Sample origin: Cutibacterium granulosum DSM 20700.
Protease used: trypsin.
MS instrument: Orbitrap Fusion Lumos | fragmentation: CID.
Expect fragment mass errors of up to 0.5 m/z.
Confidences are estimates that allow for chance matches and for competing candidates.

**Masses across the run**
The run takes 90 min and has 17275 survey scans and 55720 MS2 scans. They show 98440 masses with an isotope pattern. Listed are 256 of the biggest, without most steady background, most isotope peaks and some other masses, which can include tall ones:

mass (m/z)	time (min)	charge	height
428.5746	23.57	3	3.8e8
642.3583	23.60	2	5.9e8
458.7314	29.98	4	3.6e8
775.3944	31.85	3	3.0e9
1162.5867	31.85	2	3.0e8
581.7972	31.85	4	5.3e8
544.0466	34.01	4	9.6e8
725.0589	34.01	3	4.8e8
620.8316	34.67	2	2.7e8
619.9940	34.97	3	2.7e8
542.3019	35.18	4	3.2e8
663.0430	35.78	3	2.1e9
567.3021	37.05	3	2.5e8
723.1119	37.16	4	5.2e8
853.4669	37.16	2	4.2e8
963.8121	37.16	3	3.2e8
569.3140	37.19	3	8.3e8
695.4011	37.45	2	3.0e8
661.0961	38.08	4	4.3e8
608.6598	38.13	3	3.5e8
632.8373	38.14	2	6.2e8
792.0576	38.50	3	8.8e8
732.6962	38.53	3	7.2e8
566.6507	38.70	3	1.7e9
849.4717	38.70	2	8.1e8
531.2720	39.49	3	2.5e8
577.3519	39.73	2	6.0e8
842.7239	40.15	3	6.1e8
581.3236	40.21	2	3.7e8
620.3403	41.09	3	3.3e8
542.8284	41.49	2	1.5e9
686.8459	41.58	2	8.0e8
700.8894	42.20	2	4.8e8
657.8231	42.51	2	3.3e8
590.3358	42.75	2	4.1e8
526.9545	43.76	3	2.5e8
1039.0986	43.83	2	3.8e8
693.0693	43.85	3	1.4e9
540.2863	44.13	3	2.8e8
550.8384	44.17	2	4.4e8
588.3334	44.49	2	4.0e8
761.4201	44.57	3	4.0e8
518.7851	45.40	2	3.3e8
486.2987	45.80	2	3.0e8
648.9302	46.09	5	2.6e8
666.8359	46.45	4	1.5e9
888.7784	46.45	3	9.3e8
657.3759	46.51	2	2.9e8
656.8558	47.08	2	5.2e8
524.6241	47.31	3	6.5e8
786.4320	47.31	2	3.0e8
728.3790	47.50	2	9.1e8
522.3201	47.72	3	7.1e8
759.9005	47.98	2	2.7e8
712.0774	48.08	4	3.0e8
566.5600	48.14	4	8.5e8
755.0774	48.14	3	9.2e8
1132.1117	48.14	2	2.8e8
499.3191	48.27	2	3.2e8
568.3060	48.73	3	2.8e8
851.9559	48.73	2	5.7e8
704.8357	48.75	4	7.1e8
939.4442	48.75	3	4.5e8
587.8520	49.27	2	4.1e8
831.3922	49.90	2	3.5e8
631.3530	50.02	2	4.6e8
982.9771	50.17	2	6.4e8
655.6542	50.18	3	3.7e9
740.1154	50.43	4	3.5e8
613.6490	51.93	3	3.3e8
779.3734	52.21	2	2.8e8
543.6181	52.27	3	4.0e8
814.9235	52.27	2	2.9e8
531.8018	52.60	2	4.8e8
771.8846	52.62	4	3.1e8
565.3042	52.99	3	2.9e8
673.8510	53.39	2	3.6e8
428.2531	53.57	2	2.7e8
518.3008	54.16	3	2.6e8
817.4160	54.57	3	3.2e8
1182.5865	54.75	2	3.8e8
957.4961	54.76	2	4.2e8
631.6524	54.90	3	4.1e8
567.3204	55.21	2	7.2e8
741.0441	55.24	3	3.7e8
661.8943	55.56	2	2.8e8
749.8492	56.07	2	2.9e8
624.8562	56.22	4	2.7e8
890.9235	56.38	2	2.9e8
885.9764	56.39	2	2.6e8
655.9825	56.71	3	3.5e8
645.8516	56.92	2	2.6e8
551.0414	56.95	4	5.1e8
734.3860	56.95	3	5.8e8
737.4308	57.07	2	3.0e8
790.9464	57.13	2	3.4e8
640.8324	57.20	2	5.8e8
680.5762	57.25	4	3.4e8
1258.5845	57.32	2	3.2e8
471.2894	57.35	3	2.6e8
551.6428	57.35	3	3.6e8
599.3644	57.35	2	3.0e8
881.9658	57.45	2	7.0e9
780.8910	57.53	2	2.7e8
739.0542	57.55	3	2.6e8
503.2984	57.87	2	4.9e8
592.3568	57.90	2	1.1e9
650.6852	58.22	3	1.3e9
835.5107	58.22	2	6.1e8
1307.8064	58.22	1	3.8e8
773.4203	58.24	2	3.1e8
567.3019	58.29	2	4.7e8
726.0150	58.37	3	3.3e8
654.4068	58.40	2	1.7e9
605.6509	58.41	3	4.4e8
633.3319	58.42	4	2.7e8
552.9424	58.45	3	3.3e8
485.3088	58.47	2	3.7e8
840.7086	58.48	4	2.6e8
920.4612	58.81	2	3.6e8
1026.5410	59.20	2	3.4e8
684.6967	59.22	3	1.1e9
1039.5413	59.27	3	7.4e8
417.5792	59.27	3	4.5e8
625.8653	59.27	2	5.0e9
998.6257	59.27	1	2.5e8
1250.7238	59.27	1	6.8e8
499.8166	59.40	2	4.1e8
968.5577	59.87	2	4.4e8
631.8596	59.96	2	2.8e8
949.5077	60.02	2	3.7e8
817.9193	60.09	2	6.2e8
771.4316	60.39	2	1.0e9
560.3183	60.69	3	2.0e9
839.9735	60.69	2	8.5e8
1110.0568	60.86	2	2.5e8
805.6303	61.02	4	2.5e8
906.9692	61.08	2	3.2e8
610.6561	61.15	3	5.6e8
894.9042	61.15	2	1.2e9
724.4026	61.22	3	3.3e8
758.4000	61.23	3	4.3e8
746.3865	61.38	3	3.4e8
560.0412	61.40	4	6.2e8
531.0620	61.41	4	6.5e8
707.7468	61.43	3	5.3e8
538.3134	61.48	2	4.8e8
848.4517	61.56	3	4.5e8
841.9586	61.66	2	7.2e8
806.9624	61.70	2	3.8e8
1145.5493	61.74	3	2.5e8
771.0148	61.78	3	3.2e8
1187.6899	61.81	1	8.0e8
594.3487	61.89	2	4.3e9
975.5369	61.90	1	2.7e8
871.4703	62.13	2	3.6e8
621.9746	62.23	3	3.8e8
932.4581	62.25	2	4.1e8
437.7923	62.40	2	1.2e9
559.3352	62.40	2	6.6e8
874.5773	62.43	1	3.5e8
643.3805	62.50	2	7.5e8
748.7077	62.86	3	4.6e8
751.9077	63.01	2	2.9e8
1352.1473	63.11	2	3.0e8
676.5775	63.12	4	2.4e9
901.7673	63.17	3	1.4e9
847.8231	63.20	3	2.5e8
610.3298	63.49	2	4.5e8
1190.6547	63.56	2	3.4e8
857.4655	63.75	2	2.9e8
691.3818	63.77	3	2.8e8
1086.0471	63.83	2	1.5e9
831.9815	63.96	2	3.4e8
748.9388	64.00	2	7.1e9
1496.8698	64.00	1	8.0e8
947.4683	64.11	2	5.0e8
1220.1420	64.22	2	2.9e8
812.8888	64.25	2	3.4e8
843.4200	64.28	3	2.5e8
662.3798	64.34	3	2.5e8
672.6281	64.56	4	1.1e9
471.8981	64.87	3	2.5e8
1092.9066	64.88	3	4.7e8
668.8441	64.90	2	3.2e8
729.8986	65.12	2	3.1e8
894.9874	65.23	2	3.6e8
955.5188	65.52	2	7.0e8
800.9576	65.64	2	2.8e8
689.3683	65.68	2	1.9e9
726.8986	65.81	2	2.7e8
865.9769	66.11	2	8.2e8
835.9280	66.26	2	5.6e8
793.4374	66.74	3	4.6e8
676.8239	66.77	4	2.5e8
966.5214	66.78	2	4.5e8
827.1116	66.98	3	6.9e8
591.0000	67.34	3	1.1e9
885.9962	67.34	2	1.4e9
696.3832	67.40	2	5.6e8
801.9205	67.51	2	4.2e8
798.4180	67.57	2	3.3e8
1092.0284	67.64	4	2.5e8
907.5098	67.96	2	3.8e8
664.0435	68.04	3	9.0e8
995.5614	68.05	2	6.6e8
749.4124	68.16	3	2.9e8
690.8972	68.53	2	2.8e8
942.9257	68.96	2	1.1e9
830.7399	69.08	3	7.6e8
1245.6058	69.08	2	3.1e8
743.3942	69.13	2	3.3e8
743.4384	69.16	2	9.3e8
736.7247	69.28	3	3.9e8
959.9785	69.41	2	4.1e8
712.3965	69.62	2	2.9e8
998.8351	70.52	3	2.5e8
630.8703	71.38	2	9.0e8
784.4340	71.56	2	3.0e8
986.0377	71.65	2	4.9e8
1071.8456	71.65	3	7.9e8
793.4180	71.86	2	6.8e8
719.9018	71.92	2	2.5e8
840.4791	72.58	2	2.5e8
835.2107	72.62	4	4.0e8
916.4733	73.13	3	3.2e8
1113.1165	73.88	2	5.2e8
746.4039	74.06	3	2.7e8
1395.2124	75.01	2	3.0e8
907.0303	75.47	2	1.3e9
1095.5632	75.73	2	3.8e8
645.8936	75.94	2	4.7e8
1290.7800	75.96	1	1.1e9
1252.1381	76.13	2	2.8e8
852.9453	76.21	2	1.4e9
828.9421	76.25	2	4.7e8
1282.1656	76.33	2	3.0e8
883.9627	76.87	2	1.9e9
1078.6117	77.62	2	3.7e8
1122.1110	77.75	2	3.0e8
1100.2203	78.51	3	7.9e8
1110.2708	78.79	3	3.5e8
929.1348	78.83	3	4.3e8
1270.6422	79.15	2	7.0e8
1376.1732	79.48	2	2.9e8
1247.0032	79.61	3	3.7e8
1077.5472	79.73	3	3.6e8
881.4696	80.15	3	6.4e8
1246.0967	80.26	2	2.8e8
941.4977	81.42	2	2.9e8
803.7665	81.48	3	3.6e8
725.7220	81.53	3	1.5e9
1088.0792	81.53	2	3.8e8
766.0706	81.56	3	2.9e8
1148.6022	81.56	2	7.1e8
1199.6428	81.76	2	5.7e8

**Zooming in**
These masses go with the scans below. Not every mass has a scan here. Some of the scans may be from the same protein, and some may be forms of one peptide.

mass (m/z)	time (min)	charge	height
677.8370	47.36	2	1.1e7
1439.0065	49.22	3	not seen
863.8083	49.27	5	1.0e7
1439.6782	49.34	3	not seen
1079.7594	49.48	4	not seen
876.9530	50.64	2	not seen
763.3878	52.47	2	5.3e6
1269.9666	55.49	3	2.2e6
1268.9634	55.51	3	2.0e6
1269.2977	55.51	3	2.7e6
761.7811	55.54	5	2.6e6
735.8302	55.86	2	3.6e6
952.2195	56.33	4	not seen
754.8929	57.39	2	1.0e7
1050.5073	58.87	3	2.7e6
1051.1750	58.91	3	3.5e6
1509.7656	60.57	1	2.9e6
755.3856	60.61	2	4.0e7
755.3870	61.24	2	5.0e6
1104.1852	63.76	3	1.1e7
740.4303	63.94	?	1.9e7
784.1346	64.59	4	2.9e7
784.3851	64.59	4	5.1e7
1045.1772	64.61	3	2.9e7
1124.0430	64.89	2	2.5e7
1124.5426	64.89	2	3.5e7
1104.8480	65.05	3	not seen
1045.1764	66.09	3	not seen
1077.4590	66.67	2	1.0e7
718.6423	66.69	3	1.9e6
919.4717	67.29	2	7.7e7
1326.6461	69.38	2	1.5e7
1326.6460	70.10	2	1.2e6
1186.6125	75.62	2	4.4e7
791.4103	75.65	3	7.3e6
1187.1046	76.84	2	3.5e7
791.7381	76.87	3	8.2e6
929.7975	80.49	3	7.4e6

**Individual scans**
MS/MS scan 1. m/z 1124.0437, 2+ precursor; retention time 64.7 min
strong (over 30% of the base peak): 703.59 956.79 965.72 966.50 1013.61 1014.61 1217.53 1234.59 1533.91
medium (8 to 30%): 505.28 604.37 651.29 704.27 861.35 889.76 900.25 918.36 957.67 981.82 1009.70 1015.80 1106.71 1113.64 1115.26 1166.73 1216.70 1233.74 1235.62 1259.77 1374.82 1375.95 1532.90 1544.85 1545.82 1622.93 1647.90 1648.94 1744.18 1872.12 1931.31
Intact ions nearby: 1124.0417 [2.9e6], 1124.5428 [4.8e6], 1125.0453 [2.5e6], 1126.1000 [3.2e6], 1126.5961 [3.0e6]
Assignment: WMPNADGTDFVGPGVVVGATEK (confidence 0.90)
Peak assignments: 505.28 [y5], 604.37 [y6], 703.59 [y7], 956.79 [y10 or y20-H2O²⁺], 965.72 [y20²⁺], 1013.61 [y11], 1014.61 [y11 M+1], 1115.26 [precursor-H2O²⁺], 1216.70 [b11-H2O], 1217.53 [b11-NH3], 1234.59 [b11], 1235.62 [b11 M+1], 1259.77 [y13], 1374.82 [y14], 1375.95 [y14 M+1], 1532.90 [y16], 1544.85 [b15], 1545.82 [b15 M+1], 1647.90 [y17]

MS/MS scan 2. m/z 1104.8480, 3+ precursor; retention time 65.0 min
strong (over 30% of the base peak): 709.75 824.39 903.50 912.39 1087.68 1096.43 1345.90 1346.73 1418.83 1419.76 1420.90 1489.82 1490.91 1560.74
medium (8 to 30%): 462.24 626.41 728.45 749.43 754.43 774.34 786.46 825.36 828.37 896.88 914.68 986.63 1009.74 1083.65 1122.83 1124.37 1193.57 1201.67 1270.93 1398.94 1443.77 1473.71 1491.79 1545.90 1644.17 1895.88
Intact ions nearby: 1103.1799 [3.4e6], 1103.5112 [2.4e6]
Assignment: TPDGENLPHSAFDAADLAAPQANALSFDN[Deamidated]QGR selected as M+1 (confidence 0.25); TPDGEN[Deamidated]LPHSAFDAADLAAPQANALSFDN[Deamidated]QGR (confidence 0.20); TPDGEN[Deamidated]LPHSAFDAADLAAPQANALSFDNQ[Deamidated]GR (confidence 0.10)
Peak assignments (top candidate): 709.75 [y13²⁺], 824.39 [y7 or b8], 912.39 [b18²⁺], 1122.83 [y10], 1193.57 [y11], 1418.83 [y13], 1489.82 [y14], 1490.91 [y14 M+1], 1560.74 [y15]

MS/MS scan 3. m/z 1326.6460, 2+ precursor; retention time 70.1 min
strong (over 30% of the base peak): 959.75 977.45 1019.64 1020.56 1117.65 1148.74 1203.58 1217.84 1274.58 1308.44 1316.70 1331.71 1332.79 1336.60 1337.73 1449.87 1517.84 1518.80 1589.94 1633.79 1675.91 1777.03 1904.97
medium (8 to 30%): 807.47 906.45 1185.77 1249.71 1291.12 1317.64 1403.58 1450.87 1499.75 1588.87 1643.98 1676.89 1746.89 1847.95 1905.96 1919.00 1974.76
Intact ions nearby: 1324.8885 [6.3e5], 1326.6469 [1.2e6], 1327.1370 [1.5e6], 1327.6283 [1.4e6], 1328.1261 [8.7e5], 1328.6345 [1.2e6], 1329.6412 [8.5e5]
Assignment: FEIATWGATSAGEGGPTPDEGYLVVK (confidence 0.90)
Peak assignments: 807.47 [y7], 977.45 [b9], 1019.64 [y9], 1020.56 [y9 M+1], 1117.65 [b11-H2O], 1217.84 [y11], 1274.58 [y12], 1331.71 [y13], 1499.75 [y15-H2O], 1517.84 [y15], 1518.80 [y15 M+1], 1588.87 [y16], 1589.94 [y16 M+1], 1633.79 [b17], 1675.91 [y17], 1676.89 [y17 M+1], 1777.03 [y18], 1847.95 [y19], 1904.97 [y20], 1905.96 [y20 M+1]

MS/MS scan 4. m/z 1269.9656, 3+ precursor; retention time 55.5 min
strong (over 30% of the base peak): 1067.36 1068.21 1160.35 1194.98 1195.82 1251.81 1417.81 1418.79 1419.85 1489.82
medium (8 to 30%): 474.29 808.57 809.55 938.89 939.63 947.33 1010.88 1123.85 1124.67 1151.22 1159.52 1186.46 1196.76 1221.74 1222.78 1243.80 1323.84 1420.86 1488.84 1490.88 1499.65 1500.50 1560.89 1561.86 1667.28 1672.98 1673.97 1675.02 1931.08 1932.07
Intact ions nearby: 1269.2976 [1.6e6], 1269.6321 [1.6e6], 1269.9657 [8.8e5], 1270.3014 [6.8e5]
Assignment: KPLRTPDGEN[Deamidated]LPHSAFDAADLAAPQANALSFDNQGR selected as M+2 (confidence 0.80)
Peak assignments: 474.29 [y4], 808.57 [b7], 809.55 [b7 M+1], 1067.36 [b20²⁺ or b31-H2O³⁺], 1159.52 [b22²⁺], 1186.46 [b23-H2O²⁺ or b34-H2O³⁺], 1222.78 [b11], 1243.80 [b24²⁺], 1417.81 [y13], 1488.84 [y14], 1499.65 [y29²⁺], 1667.28 [b32²⁺], 1672.98 [y16], 1673.97 [y16 M+1], 1931.08 [b18-NH3], 1932.07 [b18-NH3 M+1]

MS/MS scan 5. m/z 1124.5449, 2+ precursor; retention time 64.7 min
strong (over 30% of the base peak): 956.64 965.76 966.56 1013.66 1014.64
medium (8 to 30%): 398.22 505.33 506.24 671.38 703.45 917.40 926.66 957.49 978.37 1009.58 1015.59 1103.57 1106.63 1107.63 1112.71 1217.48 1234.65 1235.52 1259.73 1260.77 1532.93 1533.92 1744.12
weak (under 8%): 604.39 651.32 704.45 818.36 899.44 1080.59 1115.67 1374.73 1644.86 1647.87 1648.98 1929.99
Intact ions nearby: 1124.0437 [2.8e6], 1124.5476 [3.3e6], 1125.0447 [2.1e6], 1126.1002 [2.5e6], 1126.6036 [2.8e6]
Assignment: WMPNADGTDFVGPGVVVGATEK selected as M+1 (confidence 0.90); WMPN[Deamidated]ADGTDFVGPGVVVGATEK (confidence 0.05)
A deamidated peptide is hard to tell from a heavier isotope of the unmodified one.
Peak assignments (top candidate): 398.22 [b3-NH3], 505.33 [y5], 604.39 [y6], 703.45 [y7], 704.45 [y7 M+1], 917.40 [y19²⁺], 956.64 [y10], 957.49 [y10 M+1], 965.76 [y20²⁺], 1013.66 [y11], 1014.64 [y11 M+1], 1107.63 [a10], 1112.71 [y12], 1217.48 [b11-NH3], 1234.65 [b11], 1259.73 [y13], 1374.73 [y14], 1532.93 [y16], 1647.87 [y17], 1648.98 [y17 M+1], 1929.99 [y20]

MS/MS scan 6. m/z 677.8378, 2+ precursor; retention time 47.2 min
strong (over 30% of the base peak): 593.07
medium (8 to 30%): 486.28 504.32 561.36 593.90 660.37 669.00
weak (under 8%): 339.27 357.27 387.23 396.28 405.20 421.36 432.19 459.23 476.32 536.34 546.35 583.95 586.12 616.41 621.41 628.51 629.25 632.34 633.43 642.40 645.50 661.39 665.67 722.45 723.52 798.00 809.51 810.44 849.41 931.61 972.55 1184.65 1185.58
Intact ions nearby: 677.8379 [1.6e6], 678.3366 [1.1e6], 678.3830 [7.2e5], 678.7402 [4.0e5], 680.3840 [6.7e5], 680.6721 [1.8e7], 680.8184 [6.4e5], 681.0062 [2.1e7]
Assignment: VAPDYSSVDFVR (confidence 0.99)
Peak assignments: 405.20 [y7²⁺], 421.36 [y3], 536.34 [y4], 546.35 [b5], 593.07 [y10²⁺], 628.51 [y11²⁺], 669.00 [precursor-H2O²⁺], 722.45 [y6], 723.52 [y6 M+1], 809.51 [y7], 810.44 [y7 M+1], 972.55 [y8], 1184.65 [y10]

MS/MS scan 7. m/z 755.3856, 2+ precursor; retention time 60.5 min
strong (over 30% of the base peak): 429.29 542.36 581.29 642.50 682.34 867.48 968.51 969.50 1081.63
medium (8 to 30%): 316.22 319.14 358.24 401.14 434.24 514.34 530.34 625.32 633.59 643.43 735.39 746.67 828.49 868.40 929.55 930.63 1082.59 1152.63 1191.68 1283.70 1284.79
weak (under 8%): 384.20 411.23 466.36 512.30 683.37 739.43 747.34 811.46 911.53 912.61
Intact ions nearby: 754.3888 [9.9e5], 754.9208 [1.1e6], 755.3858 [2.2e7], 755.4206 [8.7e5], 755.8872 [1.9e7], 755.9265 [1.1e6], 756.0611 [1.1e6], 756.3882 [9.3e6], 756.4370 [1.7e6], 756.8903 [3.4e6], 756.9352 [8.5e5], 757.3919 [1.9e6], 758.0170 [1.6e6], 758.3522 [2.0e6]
Assignment: LLMALTNATFDN[Deamidated]GK (confidence 0.95)
Peak assignments: 319.14 [y3], 358.24 [b3], 411.23 [b4-H2O], 429.29 [b4], 434.24 [y4], 514.34 [a5], 542.36 [b5], 581.29 [y5], 625.32 [b6-H2O], 642.50 [y12²⁺], 643.43 [b6], 682.34 [y6], 683.37 [y6 M+1], 735.39 [y7-H2O], 739.43 [b7-H2O], 746.67 [precursor-H2O²⁺], 811.46 [b8-NH3], 828.49 [b8], 867.48 [y8], 868.40 [y8 M+1], 911.53 [b9-H2O], 929.55 [b9], 930.63 [b9 M+1], 968.51 [y9], 969.50 [y9 M+1], 1081.63 [y10], 1082.59 [y10 M+1], 1152.63 [y11], 1191.68 [b11], 1283.70 [y12], 1284.79 [y12 M+1]

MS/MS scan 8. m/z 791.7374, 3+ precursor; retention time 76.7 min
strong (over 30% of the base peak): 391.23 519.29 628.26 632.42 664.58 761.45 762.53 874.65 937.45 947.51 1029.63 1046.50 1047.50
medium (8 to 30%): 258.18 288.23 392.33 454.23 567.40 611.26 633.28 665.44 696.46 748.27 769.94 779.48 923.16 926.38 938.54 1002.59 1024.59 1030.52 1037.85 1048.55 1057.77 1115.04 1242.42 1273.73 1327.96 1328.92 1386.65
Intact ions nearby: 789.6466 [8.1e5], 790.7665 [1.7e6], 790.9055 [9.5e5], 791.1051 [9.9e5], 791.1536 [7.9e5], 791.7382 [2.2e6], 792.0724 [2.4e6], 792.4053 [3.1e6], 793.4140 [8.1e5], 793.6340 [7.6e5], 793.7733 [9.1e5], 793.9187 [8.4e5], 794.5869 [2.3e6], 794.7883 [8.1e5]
Assignment: ADLN[Deamidated]NVGDFVPVEQLEIQFPK (confidence 0.60); ADLNN[Deamidated]VGDFVPVEQLEIQFPK (confidence 0.30)
The doubt is over which residue is modified.
Peak assignments (top candidate): 391.23 [y3], 392.33 [y3 M+1], 519.29 [y4], 611.26 [b6-NH3], 628.26 [b6], 632.42 [y5], 664.58 [y11²⁺], 761.45 [y6], 874.65 [y7], 923.16 [y16²⁺], 947.51 [b9], 1002.59 [y8], 1037.85 [y18²⁺], 1046.50 [b10], 1047.50 [b10 M+1]

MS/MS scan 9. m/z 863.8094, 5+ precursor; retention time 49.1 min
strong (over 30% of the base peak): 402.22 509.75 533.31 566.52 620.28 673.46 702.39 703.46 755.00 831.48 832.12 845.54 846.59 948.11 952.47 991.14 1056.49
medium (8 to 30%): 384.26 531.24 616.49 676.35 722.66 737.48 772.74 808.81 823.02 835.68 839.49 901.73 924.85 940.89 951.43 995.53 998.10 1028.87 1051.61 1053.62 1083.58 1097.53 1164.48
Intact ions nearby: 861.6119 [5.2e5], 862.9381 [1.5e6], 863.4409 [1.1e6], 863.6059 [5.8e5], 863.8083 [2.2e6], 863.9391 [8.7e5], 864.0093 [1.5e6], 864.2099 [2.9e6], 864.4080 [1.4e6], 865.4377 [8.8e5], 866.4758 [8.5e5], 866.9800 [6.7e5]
Assignment: GSTHQLHEQLVDGAASTFDKYQVSVTC[Carbamidomethyl]SAIDEHGNPTGEK selected as M+1 (confidence 0.80); GSTHQLHEQLVDGAASTFDKYQVSVTC[Carbamidomethyl]SAIDEHGN[Deamidated]PTGEK (confidence 0.05)
A deamidated peptide is hard to tell from a heavier isotope of the unmodified one.
Peak assignments (top candidate): 509.75 [b9²⁺], 531.24 [y5], 566.52 [b10²⁺], 673.46 [b12²⁺], 702.39 [y7], 737.48 [b14²⁺], 839.49 [y8], 901.73 [y17²⁺], 940.89 [b18²⁺], 948.11 [y26³⁺], 951.43 [y9-NH3 or y18²⁺], 998.10 [b19²⁺], 1028.87 [y29³⁺], 1083.58 [y10]

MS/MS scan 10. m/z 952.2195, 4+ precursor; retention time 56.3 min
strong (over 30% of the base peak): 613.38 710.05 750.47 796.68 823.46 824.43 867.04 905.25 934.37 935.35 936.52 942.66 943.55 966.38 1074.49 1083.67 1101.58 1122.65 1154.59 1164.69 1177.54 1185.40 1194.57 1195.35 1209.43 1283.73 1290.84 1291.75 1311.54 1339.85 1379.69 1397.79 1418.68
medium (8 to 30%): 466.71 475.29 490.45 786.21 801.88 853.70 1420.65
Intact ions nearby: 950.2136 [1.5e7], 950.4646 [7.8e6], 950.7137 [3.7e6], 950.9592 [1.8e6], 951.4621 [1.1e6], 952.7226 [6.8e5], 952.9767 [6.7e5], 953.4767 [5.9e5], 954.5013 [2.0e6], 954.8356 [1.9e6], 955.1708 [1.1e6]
Assignment: KPLRTPDGENLPHSAFDAADLAAPQAN[Deamidated]ALSFDNQGR (confidence 0.20); KPLRTPDGENLPHSAFDAADLAAPQANALSFDN[Deamidated]QGR (confidence 0.20); KPLRTPDGENLPHSAFDAADLAAPQANALSFDNQ[Deamidated]GR (confidence 0.10); KPLRTPDGENLPHSAFDAADLAAPQ[Deamidated]ANALSFDNQGR (confidence 0.05)
The doubt is over which residue is modified.
Peak assignments (top candidate): 710.05 [y13²⁺], 823.46 [y7], 824.43 [y7 M+1], 936.52 [y8], 966.38 [y19²⁺], 1122.65 [y10], 1194.57 [b23²⁺ or y34³⁺], 1418.68 [y13]

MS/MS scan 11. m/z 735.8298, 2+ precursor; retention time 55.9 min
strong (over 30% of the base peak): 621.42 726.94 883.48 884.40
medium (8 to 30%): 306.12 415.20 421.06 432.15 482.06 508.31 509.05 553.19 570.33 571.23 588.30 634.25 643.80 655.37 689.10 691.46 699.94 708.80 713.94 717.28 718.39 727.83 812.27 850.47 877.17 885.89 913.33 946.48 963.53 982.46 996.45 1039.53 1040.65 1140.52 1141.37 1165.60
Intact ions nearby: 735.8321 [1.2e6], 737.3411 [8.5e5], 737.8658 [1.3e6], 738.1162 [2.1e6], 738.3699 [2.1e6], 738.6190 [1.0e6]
Assignment: SNETGVFDLSDMR (confidence 0.99)
Peak assignments: 306.12 [y2], 415.20 [b4-NH3], 432.15 [b4], 508.31 [y4], 570.33 [b6-H2O], 588.30 [b6], 621.42 [y5], 717.28 [b7-H2O], 718.39 [b7-NH3 or y6-H2O], 726.94 [precursor-H2O²⁺], 850.47 [b8], 883.48 [y7], 884.40 [y7 M+1], 946.48 [b9-NH3], 963.53 [b9], 982.46 [y8], 1039.53 [y9], 1040.65 [y9 M+1], 1140.52 [y10], 1165.60 [b11]

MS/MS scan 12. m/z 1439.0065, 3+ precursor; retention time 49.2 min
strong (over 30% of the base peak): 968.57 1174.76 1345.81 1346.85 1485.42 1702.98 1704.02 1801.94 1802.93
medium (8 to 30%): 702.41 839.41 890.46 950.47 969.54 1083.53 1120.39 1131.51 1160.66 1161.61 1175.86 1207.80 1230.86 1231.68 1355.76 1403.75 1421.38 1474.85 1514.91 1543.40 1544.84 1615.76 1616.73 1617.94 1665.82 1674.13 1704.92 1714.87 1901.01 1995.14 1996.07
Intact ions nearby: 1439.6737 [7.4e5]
Assignment: GSTHQLHEQLVDGAASTFDKYQVSVTC[Carbamidomethyl]SAIDEHGNPTGEK selected as M+1 (confidence 0.50); GSTHQLHEQ[Deamidated]LVDGAASTFDKYQVSVTC[Carbamidomethyl]SAIDEHGNPTGEK (confidence 0.15); GSTHQLHEQLVDGAASTFDKYQ[Deamidated]VSVTC[Carbamidomethyl]SAIDEHGNPTGEK (confidence 0.10); GSTHQ[Deamidated]LHEQLVDGAASTFDKYQVSVTC[Carbamidomethyl]SAIDEHGNPTGEK (confidence 0.10)
A deamidated peptide is hard to tell from a heavier isotope of the unmodified one.
Peak assignments (top candidate): 702.41 [y7], 839.41 [y8], 890.46 [b8], 950.47 [y9-H2O], 968.57 [y9], 969.54 [y9 M+1], 1083.53 [y10], 1160.66 [y21²⁺], 1207.80 [b22²⁺], 1230.86 [b11], 1231.68 [b11 M+1], 1345.81 [b12], 1346.85 [b12 M+1], 1421.38 [y26²⁺], 1485.42 [y28²⁺], 1514.91 [y14], 1544.84 [b15], 1615.76 [y15], 1616.73 [b30²⁺], 1674.13 [b31²⁺], 1714.87 [y16], 1801.94 [y17], 1802.93 [y17 M+1], 1901.01 [y18], 1995.14 [b19], 1996.07 [b19 M+1]

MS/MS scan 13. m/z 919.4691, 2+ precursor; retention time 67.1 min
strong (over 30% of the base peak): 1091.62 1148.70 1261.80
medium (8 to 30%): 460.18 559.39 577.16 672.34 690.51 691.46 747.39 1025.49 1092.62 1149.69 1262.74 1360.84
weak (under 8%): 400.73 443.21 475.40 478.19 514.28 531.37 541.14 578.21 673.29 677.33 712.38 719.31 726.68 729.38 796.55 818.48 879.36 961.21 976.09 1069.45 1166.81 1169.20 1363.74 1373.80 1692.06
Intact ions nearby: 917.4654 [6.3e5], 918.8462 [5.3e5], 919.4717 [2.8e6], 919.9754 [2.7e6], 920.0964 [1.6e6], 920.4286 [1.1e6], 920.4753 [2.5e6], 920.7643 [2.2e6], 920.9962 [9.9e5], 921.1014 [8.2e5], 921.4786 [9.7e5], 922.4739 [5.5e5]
Assignment: SAGDFVIGPDGALYGLASK (confidence 0.90)
Peak assignments: 460.18 [b5-H2O], 475.40 [y5], 478.19 [b5], 559.39 [b6-H2O], 577.16 [b6], 578.21 [b6 M+1], 672.34 [b7-H2O], 673.29 [b7-H2O M+1], 690.51 [b7], 691.46 [b7 M+1], 719.31 [a8], 729.38 [b8-H2O], 747.39 [b8], 1069.45 [b12-H2O], 1091.62 [y11], 1092.62 [y11 M+1], 1148.70 [y12], 1149.69 [y12 M+1], 1261.80 [y13], 1262.74 [y13 M+1], 1360.84 [y14], 1363.74 [b14], 1692.06 [b18]

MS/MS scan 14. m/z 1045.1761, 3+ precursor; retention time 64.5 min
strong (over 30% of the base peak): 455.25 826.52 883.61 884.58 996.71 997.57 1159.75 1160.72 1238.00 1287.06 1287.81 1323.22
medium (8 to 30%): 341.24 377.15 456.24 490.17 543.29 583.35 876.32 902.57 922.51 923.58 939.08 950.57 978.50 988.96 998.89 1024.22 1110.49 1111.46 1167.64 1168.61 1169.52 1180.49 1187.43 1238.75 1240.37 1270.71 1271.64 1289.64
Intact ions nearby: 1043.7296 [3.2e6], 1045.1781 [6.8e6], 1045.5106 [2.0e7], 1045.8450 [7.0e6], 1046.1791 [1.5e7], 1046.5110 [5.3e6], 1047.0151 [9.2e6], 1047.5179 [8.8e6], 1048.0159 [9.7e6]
Assignment: GFGDIAVDSDNKYMYGIQYIGGWKPNPK (confidence 0.90)
Peak assignments: 341.24 [y3-NH3], 377.15 [b4], 455.25 [y4], 490.17 [b5], 543.29 [b6-H2O], 583.35 [y5], 826.52 [y7], 876.32 [y15²⁺ or y23-H2O³⁺], 883.61 [y8], 884.58 [y8 M+1], 996.71 [y9], 997.57 [y9 M+1], 1159.75 [y10], 1180.49 [y20²⁺], 1238.00 [y21²⁺], 1270.71 [y11-NH3], 1271.64 [y11-NH3 M+1], 1287.06 [y22²⁺], 1287.81 [y11]

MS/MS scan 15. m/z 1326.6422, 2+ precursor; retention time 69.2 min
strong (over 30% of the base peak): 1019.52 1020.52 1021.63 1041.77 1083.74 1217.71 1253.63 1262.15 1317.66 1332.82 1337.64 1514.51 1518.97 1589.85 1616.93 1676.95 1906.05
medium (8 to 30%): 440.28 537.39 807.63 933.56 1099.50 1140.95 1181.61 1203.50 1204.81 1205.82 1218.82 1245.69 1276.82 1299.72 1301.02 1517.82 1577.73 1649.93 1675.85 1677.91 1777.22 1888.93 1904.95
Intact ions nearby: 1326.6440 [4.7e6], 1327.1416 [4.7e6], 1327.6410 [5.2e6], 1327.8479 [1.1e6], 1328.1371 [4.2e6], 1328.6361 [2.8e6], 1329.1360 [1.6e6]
Same precursor as scan 3. Shared peaks include that scan's y7, y9, y11, y15, y17, y18 and y20.
Assignment: FEIATWGATSAGEGGPTPDEGYLVVK (confidence 0.90)
Peak assignments: 440.28 [y4-H2O], 807.63 [y7], 1019.52 [y9], 1217.71 [y11], 1218.82 [y11 M+1], 1317.66 [precursor-H2O²⁺], 1517.82 [y15], 1675.85 [y17], 1777.22 [y18], 1904.95 [y20]

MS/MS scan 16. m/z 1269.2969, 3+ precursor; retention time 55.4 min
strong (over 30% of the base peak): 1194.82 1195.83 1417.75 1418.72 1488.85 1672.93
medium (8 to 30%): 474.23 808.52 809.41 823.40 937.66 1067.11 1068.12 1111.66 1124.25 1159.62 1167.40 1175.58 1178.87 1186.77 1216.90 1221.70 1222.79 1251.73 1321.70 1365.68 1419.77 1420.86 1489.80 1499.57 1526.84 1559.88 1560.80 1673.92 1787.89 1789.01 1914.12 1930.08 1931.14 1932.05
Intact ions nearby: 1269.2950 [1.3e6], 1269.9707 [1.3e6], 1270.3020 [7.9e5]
Assignment: KPLRTPDGENLPHSAFDAADLAAPQAN[Deamidated]ALSFDNQGR (confidence 0.20); KPLRTPDGENLPHSAFDAADLAAPQ[Deamidated]ANALSFDNQGR (confidence 0.20); KPLRTPDGEN[Deamidated]LPHSAFDAADLAAPQANALSFDNQGR (confidence 0.10); KPLRTPDGENLPHSAFDAADLAAPQANALSFDNQGR selected as M+1 (confidence 0.10)
Peak assignments (top candidate): 474.23 [y4], 808.52 [b7], 809.41 [b7 M+1], 823.40 [y7], 1067.11 [b20²⁺], 1111.66 [b32³⁺], 1175.58 [y11-H2O], 1194.82 [b23²⁺], 1221.70 [b11], 1222.79 [b11 M+1], 1321.70 [y12], 1418.72 [y13], 1419.77 [y13 M+1], 1489.80 [y14], 1499.57 [y29²⁺], 1526.84 [b30-H2O²⁺], 1560.80 [y15], 1673.92 [y16], 1787.89 [b34²⁺], 1789.01 [y17]

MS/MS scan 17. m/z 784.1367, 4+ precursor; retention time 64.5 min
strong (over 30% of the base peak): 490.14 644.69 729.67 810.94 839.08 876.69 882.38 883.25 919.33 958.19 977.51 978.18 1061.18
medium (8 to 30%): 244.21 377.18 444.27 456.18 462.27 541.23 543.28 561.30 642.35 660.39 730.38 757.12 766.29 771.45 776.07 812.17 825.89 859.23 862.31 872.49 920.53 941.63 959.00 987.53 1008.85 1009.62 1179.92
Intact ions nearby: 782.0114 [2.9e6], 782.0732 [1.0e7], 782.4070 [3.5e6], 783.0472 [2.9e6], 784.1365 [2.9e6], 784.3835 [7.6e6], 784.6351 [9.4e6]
Assignment: GFGDIAVDSDNKYMYGIQYIGGWKPNPK (confidence 0.99)
Peak assignments: 244.21 [y2], 377.18 [b4], 462.27 [a5], 490.14 [b5], 541.23 [y14³⁺], 543.28 [b6-H2O], 561.30 [b6], 642.35 [b7-H2O], 644.69 [y11²⁺], 660.39 [b7], 729.67 [y13²⁺], 810.94 [y14²⁺], 839.08 [b15²⁺], 862.31 [b9], 876.69 [y15²⁺], 882.38 [y23³⁺], 958.19 [y16²⁺], 977.51 [b10 or y26³⁺], 1179.92 [y20²⁺]

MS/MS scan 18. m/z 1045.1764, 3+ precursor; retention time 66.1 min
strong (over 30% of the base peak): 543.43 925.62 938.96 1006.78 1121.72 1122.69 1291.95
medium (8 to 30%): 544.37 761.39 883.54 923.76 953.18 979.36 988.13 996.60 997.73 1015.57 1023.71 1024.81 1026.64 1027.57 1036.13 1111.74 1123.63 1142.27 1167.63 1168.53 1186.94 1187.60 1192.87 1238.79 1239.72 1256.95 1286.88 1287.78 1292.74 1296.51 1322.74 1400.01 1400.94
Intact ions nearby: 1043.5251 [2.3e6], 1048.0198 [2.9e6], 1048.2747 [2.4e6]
Assignment: GFGDIAVDSDNKYMYGIQYIGGWKPNPK (confidence 0.90)
Peak assignments: 543.43 [b6-H2O], 544.37 [b6-H2O M+1], 883.54 [y8], 988.13 [b18²⁺], 996.60 [y9], 997.73 [y9 M+1], 1026.64 [y27³⁺], 1322.74 [y23²⁺], 1400.94 [y12]

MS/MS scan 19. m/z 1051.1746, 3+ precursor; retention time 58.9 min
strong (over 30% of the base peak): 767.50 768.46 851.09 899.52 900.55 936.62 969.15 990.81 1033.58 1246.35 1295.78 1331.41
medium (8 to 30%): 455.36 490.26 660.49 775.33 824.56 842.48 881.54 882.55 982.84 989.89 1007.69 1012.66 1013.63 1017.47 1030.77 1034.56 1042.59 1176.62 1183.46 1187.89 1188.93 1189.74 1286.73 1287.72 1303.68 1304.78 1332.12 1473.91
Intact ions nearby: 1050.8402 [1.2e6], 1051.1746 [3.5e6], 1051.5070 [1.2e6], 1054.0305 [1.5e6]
Assignment: GFGDIAVDSDNKYMYGIQYIGGW[Oxidation]KPDPK selected as M+1 (confidence 0.70); GFGDIAVDSDNKYMYGIQYIGGWKP[Oxidation]DPK selected as M+1 (confidence 0.10); GFGDIAVDSDNKYMYGIQYIGGWKPDP[Oxidation]K selected as M+1 (confidence 0.10)
The doubt is over which residue is modified.
Peak assignments (top candidate): 490.26 [b5], 660.49 [b7], 775.33 [b8], 899.52 [b24³⁺], 1030.77 [y17²⁺], 1176.62 [y10], 1183.46 [b22²⁺], 1188.93 [y20²⁺], 1246.35 [y21²⁺], 1286.73 [y11-H2O or y22-H2O²⁺], 1287.72 [y11-NH3], 1295.78 [y22²⁺], 1304.78 [y11], 1331.41 [y23²⁺], 1473.91 [y26²⁺]

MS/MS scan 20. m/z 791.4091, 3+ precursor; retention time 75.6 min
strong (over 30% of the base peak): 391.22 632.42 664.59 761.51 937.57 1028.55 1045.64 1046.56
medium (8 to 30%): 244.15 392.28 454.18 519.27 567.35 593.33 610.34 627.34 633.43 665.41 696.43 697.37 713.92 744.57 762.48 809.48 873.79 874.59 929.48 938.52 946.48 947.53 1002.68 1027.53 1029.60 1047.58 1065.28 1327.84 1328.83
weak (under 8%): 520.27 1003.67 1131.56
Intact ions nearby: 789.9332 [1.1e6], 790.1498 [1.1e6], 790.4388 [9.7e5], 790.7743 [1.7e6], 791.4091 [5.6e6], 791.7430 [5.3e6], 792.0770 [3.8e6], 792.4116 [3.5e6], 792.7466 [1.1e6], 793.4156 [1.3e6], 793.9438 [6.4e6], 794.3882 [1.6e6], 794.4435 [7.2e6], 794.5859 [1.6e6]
Assignment: ADLNNVGDFVPVEQLEIQFPK (confidence 0.99)
Peak assignments: 244.15 [y2], 391.22 [y3], 392.28 [y3 M+1], 519.27 [y4], 520.27 [y4 M+1], 610.34 [b6-NH3], 627.34 [b6], 632.42 [y5], 633.43 [y5 M+1], 664.59 [y11²⁺], 713.92 [y12²⁺], 744.57 [y6-NH3], 761.51 [y6], 762.48 [y6 M+1], 873.79 [y15²⁺], 929.48 [b9-NH3], 946.48 [b9], 1002.68 [y8], 1003.67 [y8 M+1], 1027.53 [b10-H2O], 1045.64 [b10], 1046.56 [b10 M+1], 1065.28 [b19²⁺], 1131.56 [y9], 1327.84 [y11], 1328.83 [y11 M+1]

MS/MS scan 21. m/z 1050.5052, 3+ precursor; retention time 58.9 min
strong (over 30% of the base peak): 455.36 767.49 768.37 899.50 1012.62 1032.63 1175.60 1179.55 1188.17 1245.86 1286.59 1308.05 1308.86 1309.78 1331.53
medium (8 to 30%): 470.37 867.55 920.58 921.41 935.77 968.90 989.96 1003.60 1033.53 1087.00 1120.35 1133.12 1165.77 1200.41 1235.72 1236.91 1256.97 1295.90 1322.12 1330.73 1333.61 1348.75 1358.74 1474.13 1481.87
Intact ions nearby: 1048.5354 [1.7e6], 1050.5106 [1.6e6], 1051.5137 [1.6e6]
Compared with scan 18, this peptide measures about 15.99 Da heavier. Moved by the same mass, divided by the ion's charge: that scan's y8 to 899.50, y9 to 1012.62, y23²⁺ to 1330.73.
Assignment: GFGDIAVDSDNKYMYGIQYIGGW[Oxidation]KPNPK (confidence 0.80)
Peak assignments: 455.36 [y4], 767.49 [y6-H2O], 768.37 [y6-H2O M+1], 867.55 [b16²⁺], 899.50 [y8], 1012.62 [y9], 1087.00 [y18²⁺], 1175.60 [y10], 1188.17 [y20²⁺], 1245.86 [y21²⁺], 1330.73 [y23²⁺]

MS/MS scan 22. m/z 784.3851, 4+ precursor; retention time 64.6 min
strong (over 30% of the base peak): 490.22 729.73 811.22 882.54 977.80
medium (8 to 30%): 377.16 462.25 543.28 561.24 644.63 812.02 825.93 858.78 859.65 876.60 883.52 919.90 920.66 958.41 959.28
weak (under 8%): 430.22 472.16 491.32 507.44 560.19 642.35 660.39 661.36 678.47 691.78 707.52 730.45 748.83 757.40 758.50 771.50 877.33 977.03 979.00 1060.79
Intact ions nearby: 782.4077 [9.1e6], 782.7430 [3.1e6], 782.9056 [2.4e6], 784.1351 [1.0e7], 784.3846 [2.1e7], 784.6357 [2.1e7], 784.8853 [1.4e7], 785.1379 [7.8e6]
Assignment: GFGDIAVDSDNKYMYGIQYIGGWKPNPK selected as M+1 (confidence 0.80); GFGDIAVDSDNKYMYGIQYIGGWKPDPK (confidence 0.05)
The fragments do not clearly separate these candidates.
Peak assignments (top candidate): 377.16 [b4], 462.25 [a5], 472.16 [b5-H2O], 490.22 [b5], 491.32 [b5 M+1], 543.28 [b6-H2O], 561.24 [b6], 642.35 [b7-H2O], 644.63 [y11²⁺], 660.39 [b7], 691.78 [b13²⁺], 729.73 [y13²⁺], 811.22 [y14²⁺], 876.60 [y15²⁺], 882.54 [y23³⁺], 883.52 [y8], 919.90 [y24³⁺]

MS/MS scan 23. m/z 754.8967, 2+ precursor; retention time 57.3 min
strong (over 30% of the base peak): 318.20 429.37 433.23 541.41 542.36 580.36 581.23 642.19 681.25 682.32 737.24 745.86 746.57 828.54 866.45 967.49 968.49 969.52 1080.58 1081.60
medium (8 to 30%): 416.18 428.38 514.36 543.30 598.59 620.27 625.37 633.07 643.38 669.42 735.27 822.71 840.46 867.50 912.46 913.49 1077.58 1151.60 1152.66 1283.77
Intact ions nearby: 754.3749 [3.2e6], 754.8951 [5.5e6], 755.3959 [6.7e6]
Against scan 7, this peptide measures about 0.98 Da lighter. Recurring here: that scan's b4, b5, b6, b8 and y12²⁺.
Assignment: LLMALTNATFDNGK (confidence 0.99)
Peak assignments: 318.20 [y3], 416.18 [y4-NH3], 429.37 [b4], 433.23 [y4], 514.36 [a5], 542.36 [b5], 543.30 [b5 M+1], 580.36 [y5], 581.23 [y5 M+1], 625.37 [b6-H2O], 633.07 [y12-H2O²⁺], 642.19 [y12²⁺], 643.38 [b6], 681.25 [y6], 682.32 [y6 M+1], 735.27 [y7-NH3], 745.86 [precursor-H2O²⁺], 828.54 [b8], 866.45 [y8], 867.50 [y8 M+1], 912.46 [b9-NH3], 967.49 [y9], 1080.58 [y10], 1151.60 [y11]

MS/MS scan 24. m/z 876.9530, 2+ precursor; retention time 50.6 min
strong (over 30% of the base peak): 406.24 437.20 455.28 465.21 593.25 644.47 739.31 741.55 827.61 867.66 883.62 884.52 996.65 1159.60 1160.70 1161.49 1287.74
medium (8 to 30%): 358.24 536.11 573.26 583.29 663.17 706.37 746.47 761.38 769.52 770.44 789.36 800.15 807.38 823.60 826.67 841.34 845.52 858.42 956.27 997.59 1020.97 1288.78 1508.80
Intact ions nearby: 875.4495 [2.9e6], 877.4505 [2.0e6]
Assignment: MYGIQYIGGWKPDPK (confidence 0.60)
Peak assignments: 465.21 [b4], 593.25 [b5], 739.31 [b6-NH3], 770.44 [y6], 827.61 [y7], 867.66 [precursor-H2O²⁺], 884.52 [y8], 997.59 [y9]

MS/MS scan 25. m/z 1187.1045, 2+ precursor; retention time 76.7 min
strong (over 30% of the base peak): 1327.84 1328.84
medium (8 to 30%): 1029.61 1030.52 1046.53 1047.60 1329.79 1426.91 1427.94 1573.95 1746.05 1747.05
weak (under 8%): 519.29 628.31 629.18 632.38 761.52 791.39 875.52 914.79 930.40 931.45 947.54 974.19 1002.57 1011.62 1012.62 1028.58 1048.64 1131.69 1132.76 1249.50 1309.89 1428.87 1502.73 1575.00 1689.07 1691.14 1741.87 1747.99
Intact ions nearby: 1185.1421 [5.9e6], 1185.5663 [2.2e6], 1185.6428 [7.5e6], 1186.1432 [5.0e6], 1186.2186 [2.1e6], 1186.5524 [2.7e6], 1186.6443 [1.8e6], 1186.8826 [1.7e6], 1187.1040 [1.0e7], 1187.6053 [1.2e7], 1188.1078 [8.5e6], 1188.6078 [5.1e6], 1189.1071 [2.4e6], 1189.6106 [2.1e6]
Against scan 20, the neutral mass is about 0.99 Da heavier. Recurring here: that scan's y4, y5, y6, y8, y9 and y11.
Assignment: ADLN[Deamidated]NVGDFVPVEQLEIQFPK (confidence 0.50); ADLNN[Deamidated]VGDFVPVEQLEIQFPK (confidence 0.45)
The doubt is over which residue is modified.
Peak assignments (top candidate): 519.29 [y4], 628.31 [b6], 632.38 [y5], 761.52 [y6], 930.40 [b9-NH3], 931.45 [b9-NH3 M+1], 947.54 [b9], 1002.57 [y8], 1028.58 [b10-H2O], 1029.61 [b10-NH3], 1030.52 [b10-NH3 M+1], 1046.53 [b10], 1047.60 [b10 M+1], 1131.69 [y9], 1309.89 [y11-H2O], 1327.84 [y11], 1328.84 [y11 M+1], 1426.91 [y12], 1427.94 [y12 M+1], 1573.95 [y13], 1575.00 [y13 M+1], 1689.07 [y14], 1741.87 [b16], 1746.05 [y15], 1747.05 [y15 M+1]

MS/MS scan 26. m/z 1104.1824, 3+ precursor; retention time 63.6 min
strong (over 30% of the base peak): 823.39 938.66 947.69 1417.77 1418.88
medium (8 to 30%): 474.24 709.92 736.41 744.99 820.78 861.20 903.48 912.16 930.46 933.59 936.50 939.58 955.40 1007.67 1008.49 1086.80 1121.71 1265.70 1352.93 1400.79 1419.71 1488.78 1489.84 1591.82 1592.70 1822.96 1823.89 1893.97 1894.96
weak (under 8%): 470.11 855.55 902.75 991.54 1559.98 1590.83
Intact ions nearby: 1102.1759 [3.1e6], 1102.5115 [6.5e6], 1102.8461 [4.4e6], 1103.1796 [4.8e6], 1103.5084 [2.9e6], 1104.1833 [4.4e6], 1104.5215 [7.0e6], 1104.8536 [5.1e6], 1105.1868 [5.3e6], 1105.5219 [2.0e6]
Assignment: TPDGENLPHSAFDAADLAAPQANALSFDNQGR (confidence 0.90)
Peak assignments: 474.24 [y4], 736.41 [y6], 744.99 [y14²⁺], 823.39 [y7], 912.16 [b18²⁺], 933.59 [a9], 936.50 [y8], 938.66 [b19-H2O²⁺], 947.69 [b19²⁺], 1007.67 [y9], 1086.80 [b22-H2O²⁺], 1121.71 [y10], 1352.93 [b27-H2O²⁺], 1400.79 [y13-NH3], 1417.77 [y13], 1418.88 [y13 M+1], 1488.78 [y14], 1489.84 [y14 M+1], 1822.96 [b18], 1823.89 [b18 M+1], 1893.97 [b19], 1894.96 [b19 M+1]

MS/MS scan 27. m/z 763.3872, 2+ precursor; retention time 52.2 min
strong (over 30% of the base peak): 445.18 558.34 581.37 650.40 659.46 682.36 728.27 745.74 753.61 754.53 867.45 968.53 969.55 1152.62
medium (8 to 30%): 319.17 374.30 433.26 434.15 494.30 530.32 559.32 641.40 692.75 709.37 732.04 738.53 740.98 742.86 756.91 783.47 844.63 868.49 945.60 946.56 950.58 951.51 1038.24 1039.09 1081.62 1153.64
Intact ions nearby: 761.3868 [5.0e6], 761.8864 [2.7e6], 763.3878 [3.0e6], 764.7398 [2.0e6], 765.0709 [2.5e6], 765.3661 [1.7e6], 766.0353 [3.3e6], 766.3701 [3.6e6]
Compared with scan 7, this peptide measures about 16.00 Da heavier. The peaks in common include scan 7's y3, y5, y6, y8, y9, y10 and y11. Shifted by that mass: scan 7's b3 to 374.30, b4 to 445.18, b5 to 558.34, b6 to 659.46, b8 to 844.63.
Assignment: LLM[Oxidation]ALTNATFDN[Deamidated]GK (confidence 0.95)
Peak assignments: 319.17 [y3], 374.30 [b3], 434.15 [y4 or y8²⁺], 445.18 [b4], 530.32 [a5], 558.34 [b5], 559.32 [b5 M+1], 581.37 [y5], 641.40 [b6-H2O], 650.40 [y12²⁺], 659.46 [b6], 682.36 [y6], 753.61 [y7], 754.53 [precursor-H2O²⁺], 844.63 [b8], 867.45 [y8], 868.49 [y8 M+1], 945.60 [b9], 950.58 [y9-H2O], 968.53 [y9], 969.55 [y9 M+1], 1081.62 [y10], 1152.62 [y11], 1153.64 [y11 M+1]

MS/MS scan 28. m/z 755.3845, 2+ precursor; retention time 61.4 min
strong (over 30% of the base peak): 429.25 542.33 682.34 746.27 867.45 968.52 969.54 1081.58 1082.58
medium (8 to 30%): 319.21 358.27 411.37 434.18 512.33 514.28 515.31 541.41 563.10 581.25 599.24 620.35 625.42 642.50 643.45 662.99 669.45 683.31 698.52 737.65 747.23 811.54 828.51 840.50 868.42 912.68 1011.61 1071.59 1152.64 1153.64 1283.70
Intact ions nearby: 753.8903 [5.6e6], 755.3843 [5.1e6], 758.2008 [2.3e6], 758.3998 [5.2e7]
The same precursor as scan 7. Recurring here: that scan's y5, y6, y8, y9, y10, y11, y12 and y12²⁺.
Assignment: LLMALTNATFDN[Deamidated]GK (confidence 0.95)
Peak assignments: 319.21 [y3], 358.27 [b3], 411.37 [b4-H2O], 429.25 [b4], 434.18 [y4], 541.41 [y10²⁺], 542.33 [b5], 581.25 [y5], 625.42 [b6-H2O], 642.50 [y12²⁺], 643.45 [b6], 682.34 [y6], 683.31 [y6 M+1], 746.27 [precursor-H2O²⁺], 811.54 [b8-NH3], 828.51 [b8], 867.45 [y8], 868.42 [y8 M+1], 968.52 [y9], 969.54 [y9 M+1], 1081.58 [y10], 1082.58 [y10 M+1], 1152.64 [y11], 1153.64 [y11 M+1], 1283.70 [y12]

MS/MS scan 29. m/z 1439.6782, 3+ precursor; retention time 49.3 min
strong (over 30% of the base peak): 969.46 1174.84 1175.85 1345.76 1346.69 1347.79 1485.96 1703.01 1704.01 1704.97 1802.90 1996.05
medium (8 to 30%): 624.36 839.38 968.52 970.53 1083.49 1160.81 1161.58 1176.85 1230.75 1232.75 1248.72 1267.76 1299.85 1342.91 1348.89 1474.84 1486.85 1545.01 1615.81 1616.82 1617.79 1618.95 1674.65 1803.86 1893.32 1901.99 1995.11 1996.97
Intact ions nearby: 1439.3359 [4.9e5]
Assignment: GSTHQLHEQLVDGAASTFDKYQVSVTC[Carbamidomethyl]SAIDEHGNPTGEK selected as M+3 (confidence 0.60); GSTHQLHEQLVDGAASTFDKYQ[Deamidated]VSVTC[Carbamidomethyl]SAIDEHGNPTGEK selected as M+2 (confidence 0.20)
A deamidated peptide is hard to tell from a heavier isotope of the unmodified one.
Peak assignments (top candidate): 624.36 [b6], 839.38 [y8], 968.52 [y9], 1083.49 [y10], 1160.81 [y21²⁺], 1230.75 [b11], 1267.76 [y12], 1345.76 [b12], 1545.01 [b15], 1615.81 [y15], 1616.82 [y15 M+1], 1704.01 [y32-H2O²⁺], 1995.11 [b19]

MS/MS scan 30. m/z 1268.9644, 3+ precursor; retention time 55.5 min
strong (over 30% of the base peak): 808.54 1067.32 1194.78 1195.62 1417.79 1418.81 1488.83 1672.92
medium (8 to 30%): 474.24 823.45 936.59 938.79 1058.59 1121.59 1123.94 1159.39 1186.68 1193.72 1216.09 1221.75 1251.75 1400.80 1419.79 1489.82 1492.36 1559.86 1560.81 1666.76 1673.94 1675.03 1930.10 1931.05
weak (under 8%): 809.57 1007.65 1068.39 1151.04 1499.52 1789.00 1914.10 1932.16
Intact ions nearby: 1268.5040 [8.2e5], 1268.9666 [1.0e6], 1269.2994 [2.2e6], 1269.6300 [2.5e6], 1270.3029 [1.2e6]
Against scan 26, this peptide measures about 494.35 Da heavier. The peaks in common include that scan's y4, y7, y8, y9, y10, y13 and y14. Shifted by that mass, divided by the ion's charge: that scan's b18²⁺ to 1159.39 (b22²⁺ here), b19²⁺ to 1194.78 (b23²⁺ here).
Assignment: KPLRTPDGENLPHSAFDAADLAAPQANALSFDNQGR (confidence 0.90)
Peak assignments: 474.24 [y4], 808.54 [b7], 809.57 [b7 M+1], 823.45 [y7], 936.59 [y8], 938.79 [b17²⁺], 1007.65 [y9], 1067.32 [b20²⁺], 1121.59 [y10], 1123.94 [b21²⁺], 1159.39 [b22²⁺], 1193.72 [a11], 1194.78 [b23²⁺], 1221.75 [b11], 1400.80 [y13-NH3], 1417.79 [y13], 1418.81 [y13 M+1], 1488.83 [y14], 1489.82 [y14 M+1], 1499.52 [y29²⁺], 1559.86 [y15], 1560.81 [y15 M+1], 1666.76 [b32²⁺], 1672.92 [y16], 1673.94 [y16 M+1], 1930.10 [y19], 1931.05 [y19 M+1]

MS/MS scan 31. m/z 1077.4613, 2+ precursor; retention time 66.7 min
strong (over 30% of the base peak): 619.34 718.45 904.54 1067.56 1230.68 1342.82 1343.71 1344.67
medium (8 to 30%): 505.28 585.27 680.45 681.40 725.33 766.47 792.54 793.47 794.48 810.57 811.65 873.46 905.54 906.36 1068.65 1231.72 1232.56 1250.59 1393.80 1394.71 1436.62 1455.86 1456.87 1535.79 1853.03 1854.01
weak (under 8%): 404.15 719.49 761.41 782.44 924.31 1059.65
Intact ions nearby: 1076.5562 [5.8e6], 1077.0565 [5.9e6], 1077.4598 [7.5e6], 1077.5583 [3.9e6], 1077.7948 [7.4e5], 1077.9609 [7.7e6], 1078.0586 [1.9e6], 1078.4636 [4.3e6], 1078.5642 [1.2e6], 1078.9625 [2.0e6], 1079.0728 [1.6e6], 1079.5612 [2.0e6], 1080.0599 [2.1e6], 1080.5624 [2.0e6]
Assignment: EQDDDSAYYYWVNTATGR (confidence 0.90)
Peak assignments: 404.15 [y4], 505.28 [y5], 585.27 [b5-H2O], 619.34 [y6], 718.45 [y7], 719.49 [y7 M+1], 761.41 [b7], 904.54 [y8], 905.54 [y8 M+1], 906.36 [b8-H2O], 924.31 [b8], 1059.65 [a9], 1067.56 [y9], 1230.68 [y10], 1231.72 [y10 M+1], 1250.59 [b10], 1393.80 [y11], 1394.71 [y11 M+1], 1436.62 [b11], 1535.79 [b12]

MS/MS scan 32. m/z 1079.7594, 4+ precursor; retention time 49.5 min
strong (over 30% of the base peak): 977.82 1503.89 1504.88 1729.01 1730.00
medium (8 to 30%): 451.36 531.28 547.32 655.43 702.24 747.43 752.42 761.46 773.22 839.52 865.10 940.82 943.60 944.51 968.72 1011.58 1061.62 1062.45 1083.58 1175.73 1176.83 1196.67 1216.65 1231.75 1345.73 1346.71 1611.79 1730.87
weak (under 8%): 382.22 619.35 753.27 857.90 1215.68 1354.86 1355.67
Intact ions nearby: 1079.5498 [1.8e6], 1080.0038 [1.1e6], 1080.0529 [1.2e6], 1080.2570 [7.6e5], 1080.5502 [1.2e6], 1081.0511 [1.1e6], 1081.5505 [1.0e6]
Assignment: GSTHQLHEQLVDGAASTFDKYQVSVTC[Carbamidomethyl]SAIDEHGNPTGEK selected as M+2 (confidence 0.80)
Peak assignments: 531.28 [y5], 702.24 [y7 or b13²⁺], 761.46 [b7], 773.22 [b15²⁺], 839.52 [y8], 857.90 [y16²⁺], 940.82 [b18²⁺], 968.72 [y9], 1062.45 [b20²⁺], 1083.58 [y10], 1196.67 [y11], 1345.73 [b12], 1346.71 [b12 M+1], 1354.86 [y13], 1355.67 [y13 M+1]

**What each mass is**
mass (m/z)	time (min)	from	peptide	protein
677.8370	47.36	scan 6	VAPDYSSVDFVR	SpaA-like prealbumin fold domain-containing protein (A0A9X5R1J3)
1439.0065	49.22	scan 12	GSTHQLHEQLVDGAASTFDKYQVSVTC[Carbamidomethyl]SAIDEHGNPTGEK selected as M+1 (uncertain)	SpaA-like prealbumin fold domain-containing protein (A0A9X5R1J3)
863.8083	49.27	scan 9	GSTHQLHEQLVDGAASTFDKYQVSVTC[Carbamidomethyl]SAIDEHGNPTGEK selected as M+1 (uncertain)	SpaA-like prealbumin fold domain-containing protein (A0A9X5R1J3)
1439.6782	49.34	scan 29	GSTHQLHEQLVDGAASTFDKYQVSVTC[Carbamidomethyl]SAIDEHGNPTGEK selected as M+3 (uncertain)	SpaA-like prealbumin fold domain-containing protein (A0A9X5R1J3), if the peptide is right
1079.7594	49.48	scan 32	GSTHQLHEQLVDGAASTFDKYQVSVTC[Carbamidomethyl]SAIDEHGNPTGEK selected as M+2 (uncertain)	SpaA-like prealbumin fold domain-containing protein (A0A9X5R1J3), if the peptide is right
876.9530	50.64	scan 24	MYGIQYIGGWKPDPK (uncertain)	SpaA-like prealbumin fold domain-containing protein (A0A9X5R1J3) (or a close relative), if the peptide is right
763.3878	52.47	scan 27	LLM[Oxidation]ALTNATFDN[Deamidated]GK	SpaA-like prealbumin fold domain-containing protein (A0A9X5R1J3)
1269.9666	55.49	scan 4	KPLRTPDGEN[Deamidated]LPHSAFDAADLAAPQANALSFDNQGR selected as M+2 (uncertain)	SpaA-like prealbumin fold domain-containing protein (A0A9X5R1J3), if the peptide is right
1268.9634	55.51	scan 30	KPLRTPDGENLPHSAFDAADLAAPQANALSFDNQGR	SpaA-like prealbumin fold domain-containing protein (A0A9X5R1J3)
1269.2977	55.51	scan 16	KPLRTPDGENLPHSAFDAADLAAPQAN[Deamidated]ALSFDNQGR (only a guess)	SpaA-like prealbumin fold domain-containing protein (A0A9X5R1J3), if the peptide is right
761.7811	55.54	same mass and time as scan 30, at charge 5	KPLRTPDGENLPHSAFDAADLAAPQANALSFDNQGR	SpaA-like prealbumin fold domain-containing protein (A0A9X5R1J3)
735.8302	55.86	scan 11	SNETGVFDLSDMR	SpaA-like prealbumin fold domain-containing protein (A0A9X5R1J3)
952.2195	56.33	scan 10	KPLRTPDGENLPHSAFDAADLAAPQAN[Deamidated]ALSFDNQGR (only a guess)	SpaA-like prealbumin fold domain-containing protein (A0A9X5R1J3), if the peptide is right
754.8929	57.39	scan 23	LLMALTNATFDNGK	SpaA-like prealbumin fold domain-containing protein (A0A9X5R1J3)
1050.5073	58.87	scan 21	GFGDIAVDSDNKYMYGIQYIGGW[Oxidation]KPNPK (uncertain)	SpaA-like prealbumin fold domain-containing protein (A0A9X5R1J3), if the peptide is right
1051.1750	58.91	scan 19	GFGDIAVDSDNKYMYGIQYIGGW[Oxidation]KPDPK selected as M+1 (site uncertain)	SpaA-like prealbumin fold domain-containing protein (A0A9X5R1J3) (or a close relative)
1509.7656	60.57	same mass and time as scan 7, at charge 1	LLMALTNATFDN[Deamidated]GK	SpaA-like prealbumin fold domain-containing protein (A0A9X5R1J3)
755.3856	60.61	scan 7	LLMALTNATFDN[Deamidated]GK	SpaA-like prealbumin fold domain-containing protein (A0A9X5R1J3)
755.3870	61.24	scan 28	LLMALTNATFDN[Deamidated]GK	SpaA-like prealbumin fold domain-containing protein (A0A9X5R1J3)
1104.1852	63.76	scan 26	TPDGENLPHSAFDAADLAAPQANALSFDNQGR	SpaA-like prealbumin fold domain-containing protein (A0A9X5R1J3)
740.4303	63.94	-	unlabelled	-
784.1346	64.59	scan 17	GFGDIAVDSDNKYMYGIQYIGGWKPNPK	SpaA-like prealbumin fold domain-containing protein (A0A9X5R1J3)
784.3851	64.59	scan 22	GFGDIAVDSDNKYMYGIQYIGGWKPNPK selected as M+1 (uncertain)	SpaA-like prealbumin fold domain-containing protein (A0A9X5R1J3), if the peptide is right
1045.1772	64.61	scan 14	GFGDIAVDSDNKYMYGIQYIGGWKPNPK	SpaA-like prealbumin fold domain-containing protein (A0A9X5R1J3)
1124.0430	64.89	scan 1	WMPNADGTDFVGPGVVVGATEK	SpaA-like prealbumin fold domain-containing protein (A0A9X5R1J3)
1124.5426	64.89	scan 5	WMPNADGTDFVGPGVVVGATEK selected as M+1	SpaA-like prealbumin fold domain-containing protein (A0A9X5R1J3)
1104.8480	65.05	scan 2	TPDGENLPHSAFDAADLAAPQANALSFDN[Deamidated]QGR selected as M+1 (only a guess)	SpaA-like prealbumin fold domain-containing protein (A0A9X5R1J3), if the peptide is right
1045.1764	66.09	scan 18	GFGDIAVDSDNKYMYGIQYIGGWKPNPK	SpaA-like prealbumin fold domain-containing protein (A0A9X5R1J3)
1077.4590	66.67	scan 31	EQDDDSAYYYWVNTATGR	SpaA-like prealbumin fold domain-containing protein (A0A9X5R1J3)
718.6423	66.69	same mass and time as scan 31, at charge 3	EQDDDSAYYYWVNTATGR	SpaA-like prealbumin fold domain-containing protein (A0A9X5R1J3)
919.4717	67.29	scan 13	SAGDFVIGPDGALYGLASK	SpaA-like prealbumin fold domain-containing protein (A0A9X5R1J3)
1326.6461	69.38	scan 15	FEIATWGATSAGEGGPTPDEGYLVVK	SpaA-like prealbumin fold domain-containing protein (A0A9X5R1J3)
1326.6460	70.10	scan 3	FEIATWGATSAGEGGPTPDEGYLVVK	SpaA-like prealbumin fold domain-containing protein (A0A9X5R1J3)
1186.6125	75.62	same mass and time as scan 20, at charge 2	ADLNNVGDFVPVEQLEIQFPK	SpaA-like prealbumin fold domain-containing protein (A0A9X5R1J3)
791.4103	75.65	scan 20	ADLNNVGDFVPVEQLEIQFPK	SpaA-like prealbumin fold domain-containing protein (A0A9X5R1J3)
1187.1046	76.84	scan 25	ADLN[Deamidated]NVGDFVPVEQLEIQFPK (site uncertain)	SpaA-like prealbumin fold domain-containing protein (A0A9X5R1J3)
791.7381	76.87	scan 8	ADLN[Deamidated]NVGDFVPVEQLEIQFPK (site uncertain)	SpaA-like prealbumin fold domain-containing protein (A0A9X5R1J3)
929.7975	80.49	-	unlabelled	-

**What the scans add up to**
- Scans 1, 3, 5, 6, 7, 8, 9, 11, 12, 13, 14, 15, 17, 18, 19, 20, 23, 25, 26, 27, 28, 30 and 31: 13 peptides of SpaA-like prealbumin fold domain-containing protein (L860_00865, A0A9X5R1J3). These scans cover residues 8-25, 42-53, 62-89, 110-145, 161-181, 189-207, 221-242, 254-280, 304-329 and 379-418 of its 505 residues. 1 of the peptides could also come from a close relative. Scans 2, 4, 10, 16, 21, 22, 24, 29 and 32 may belong here too.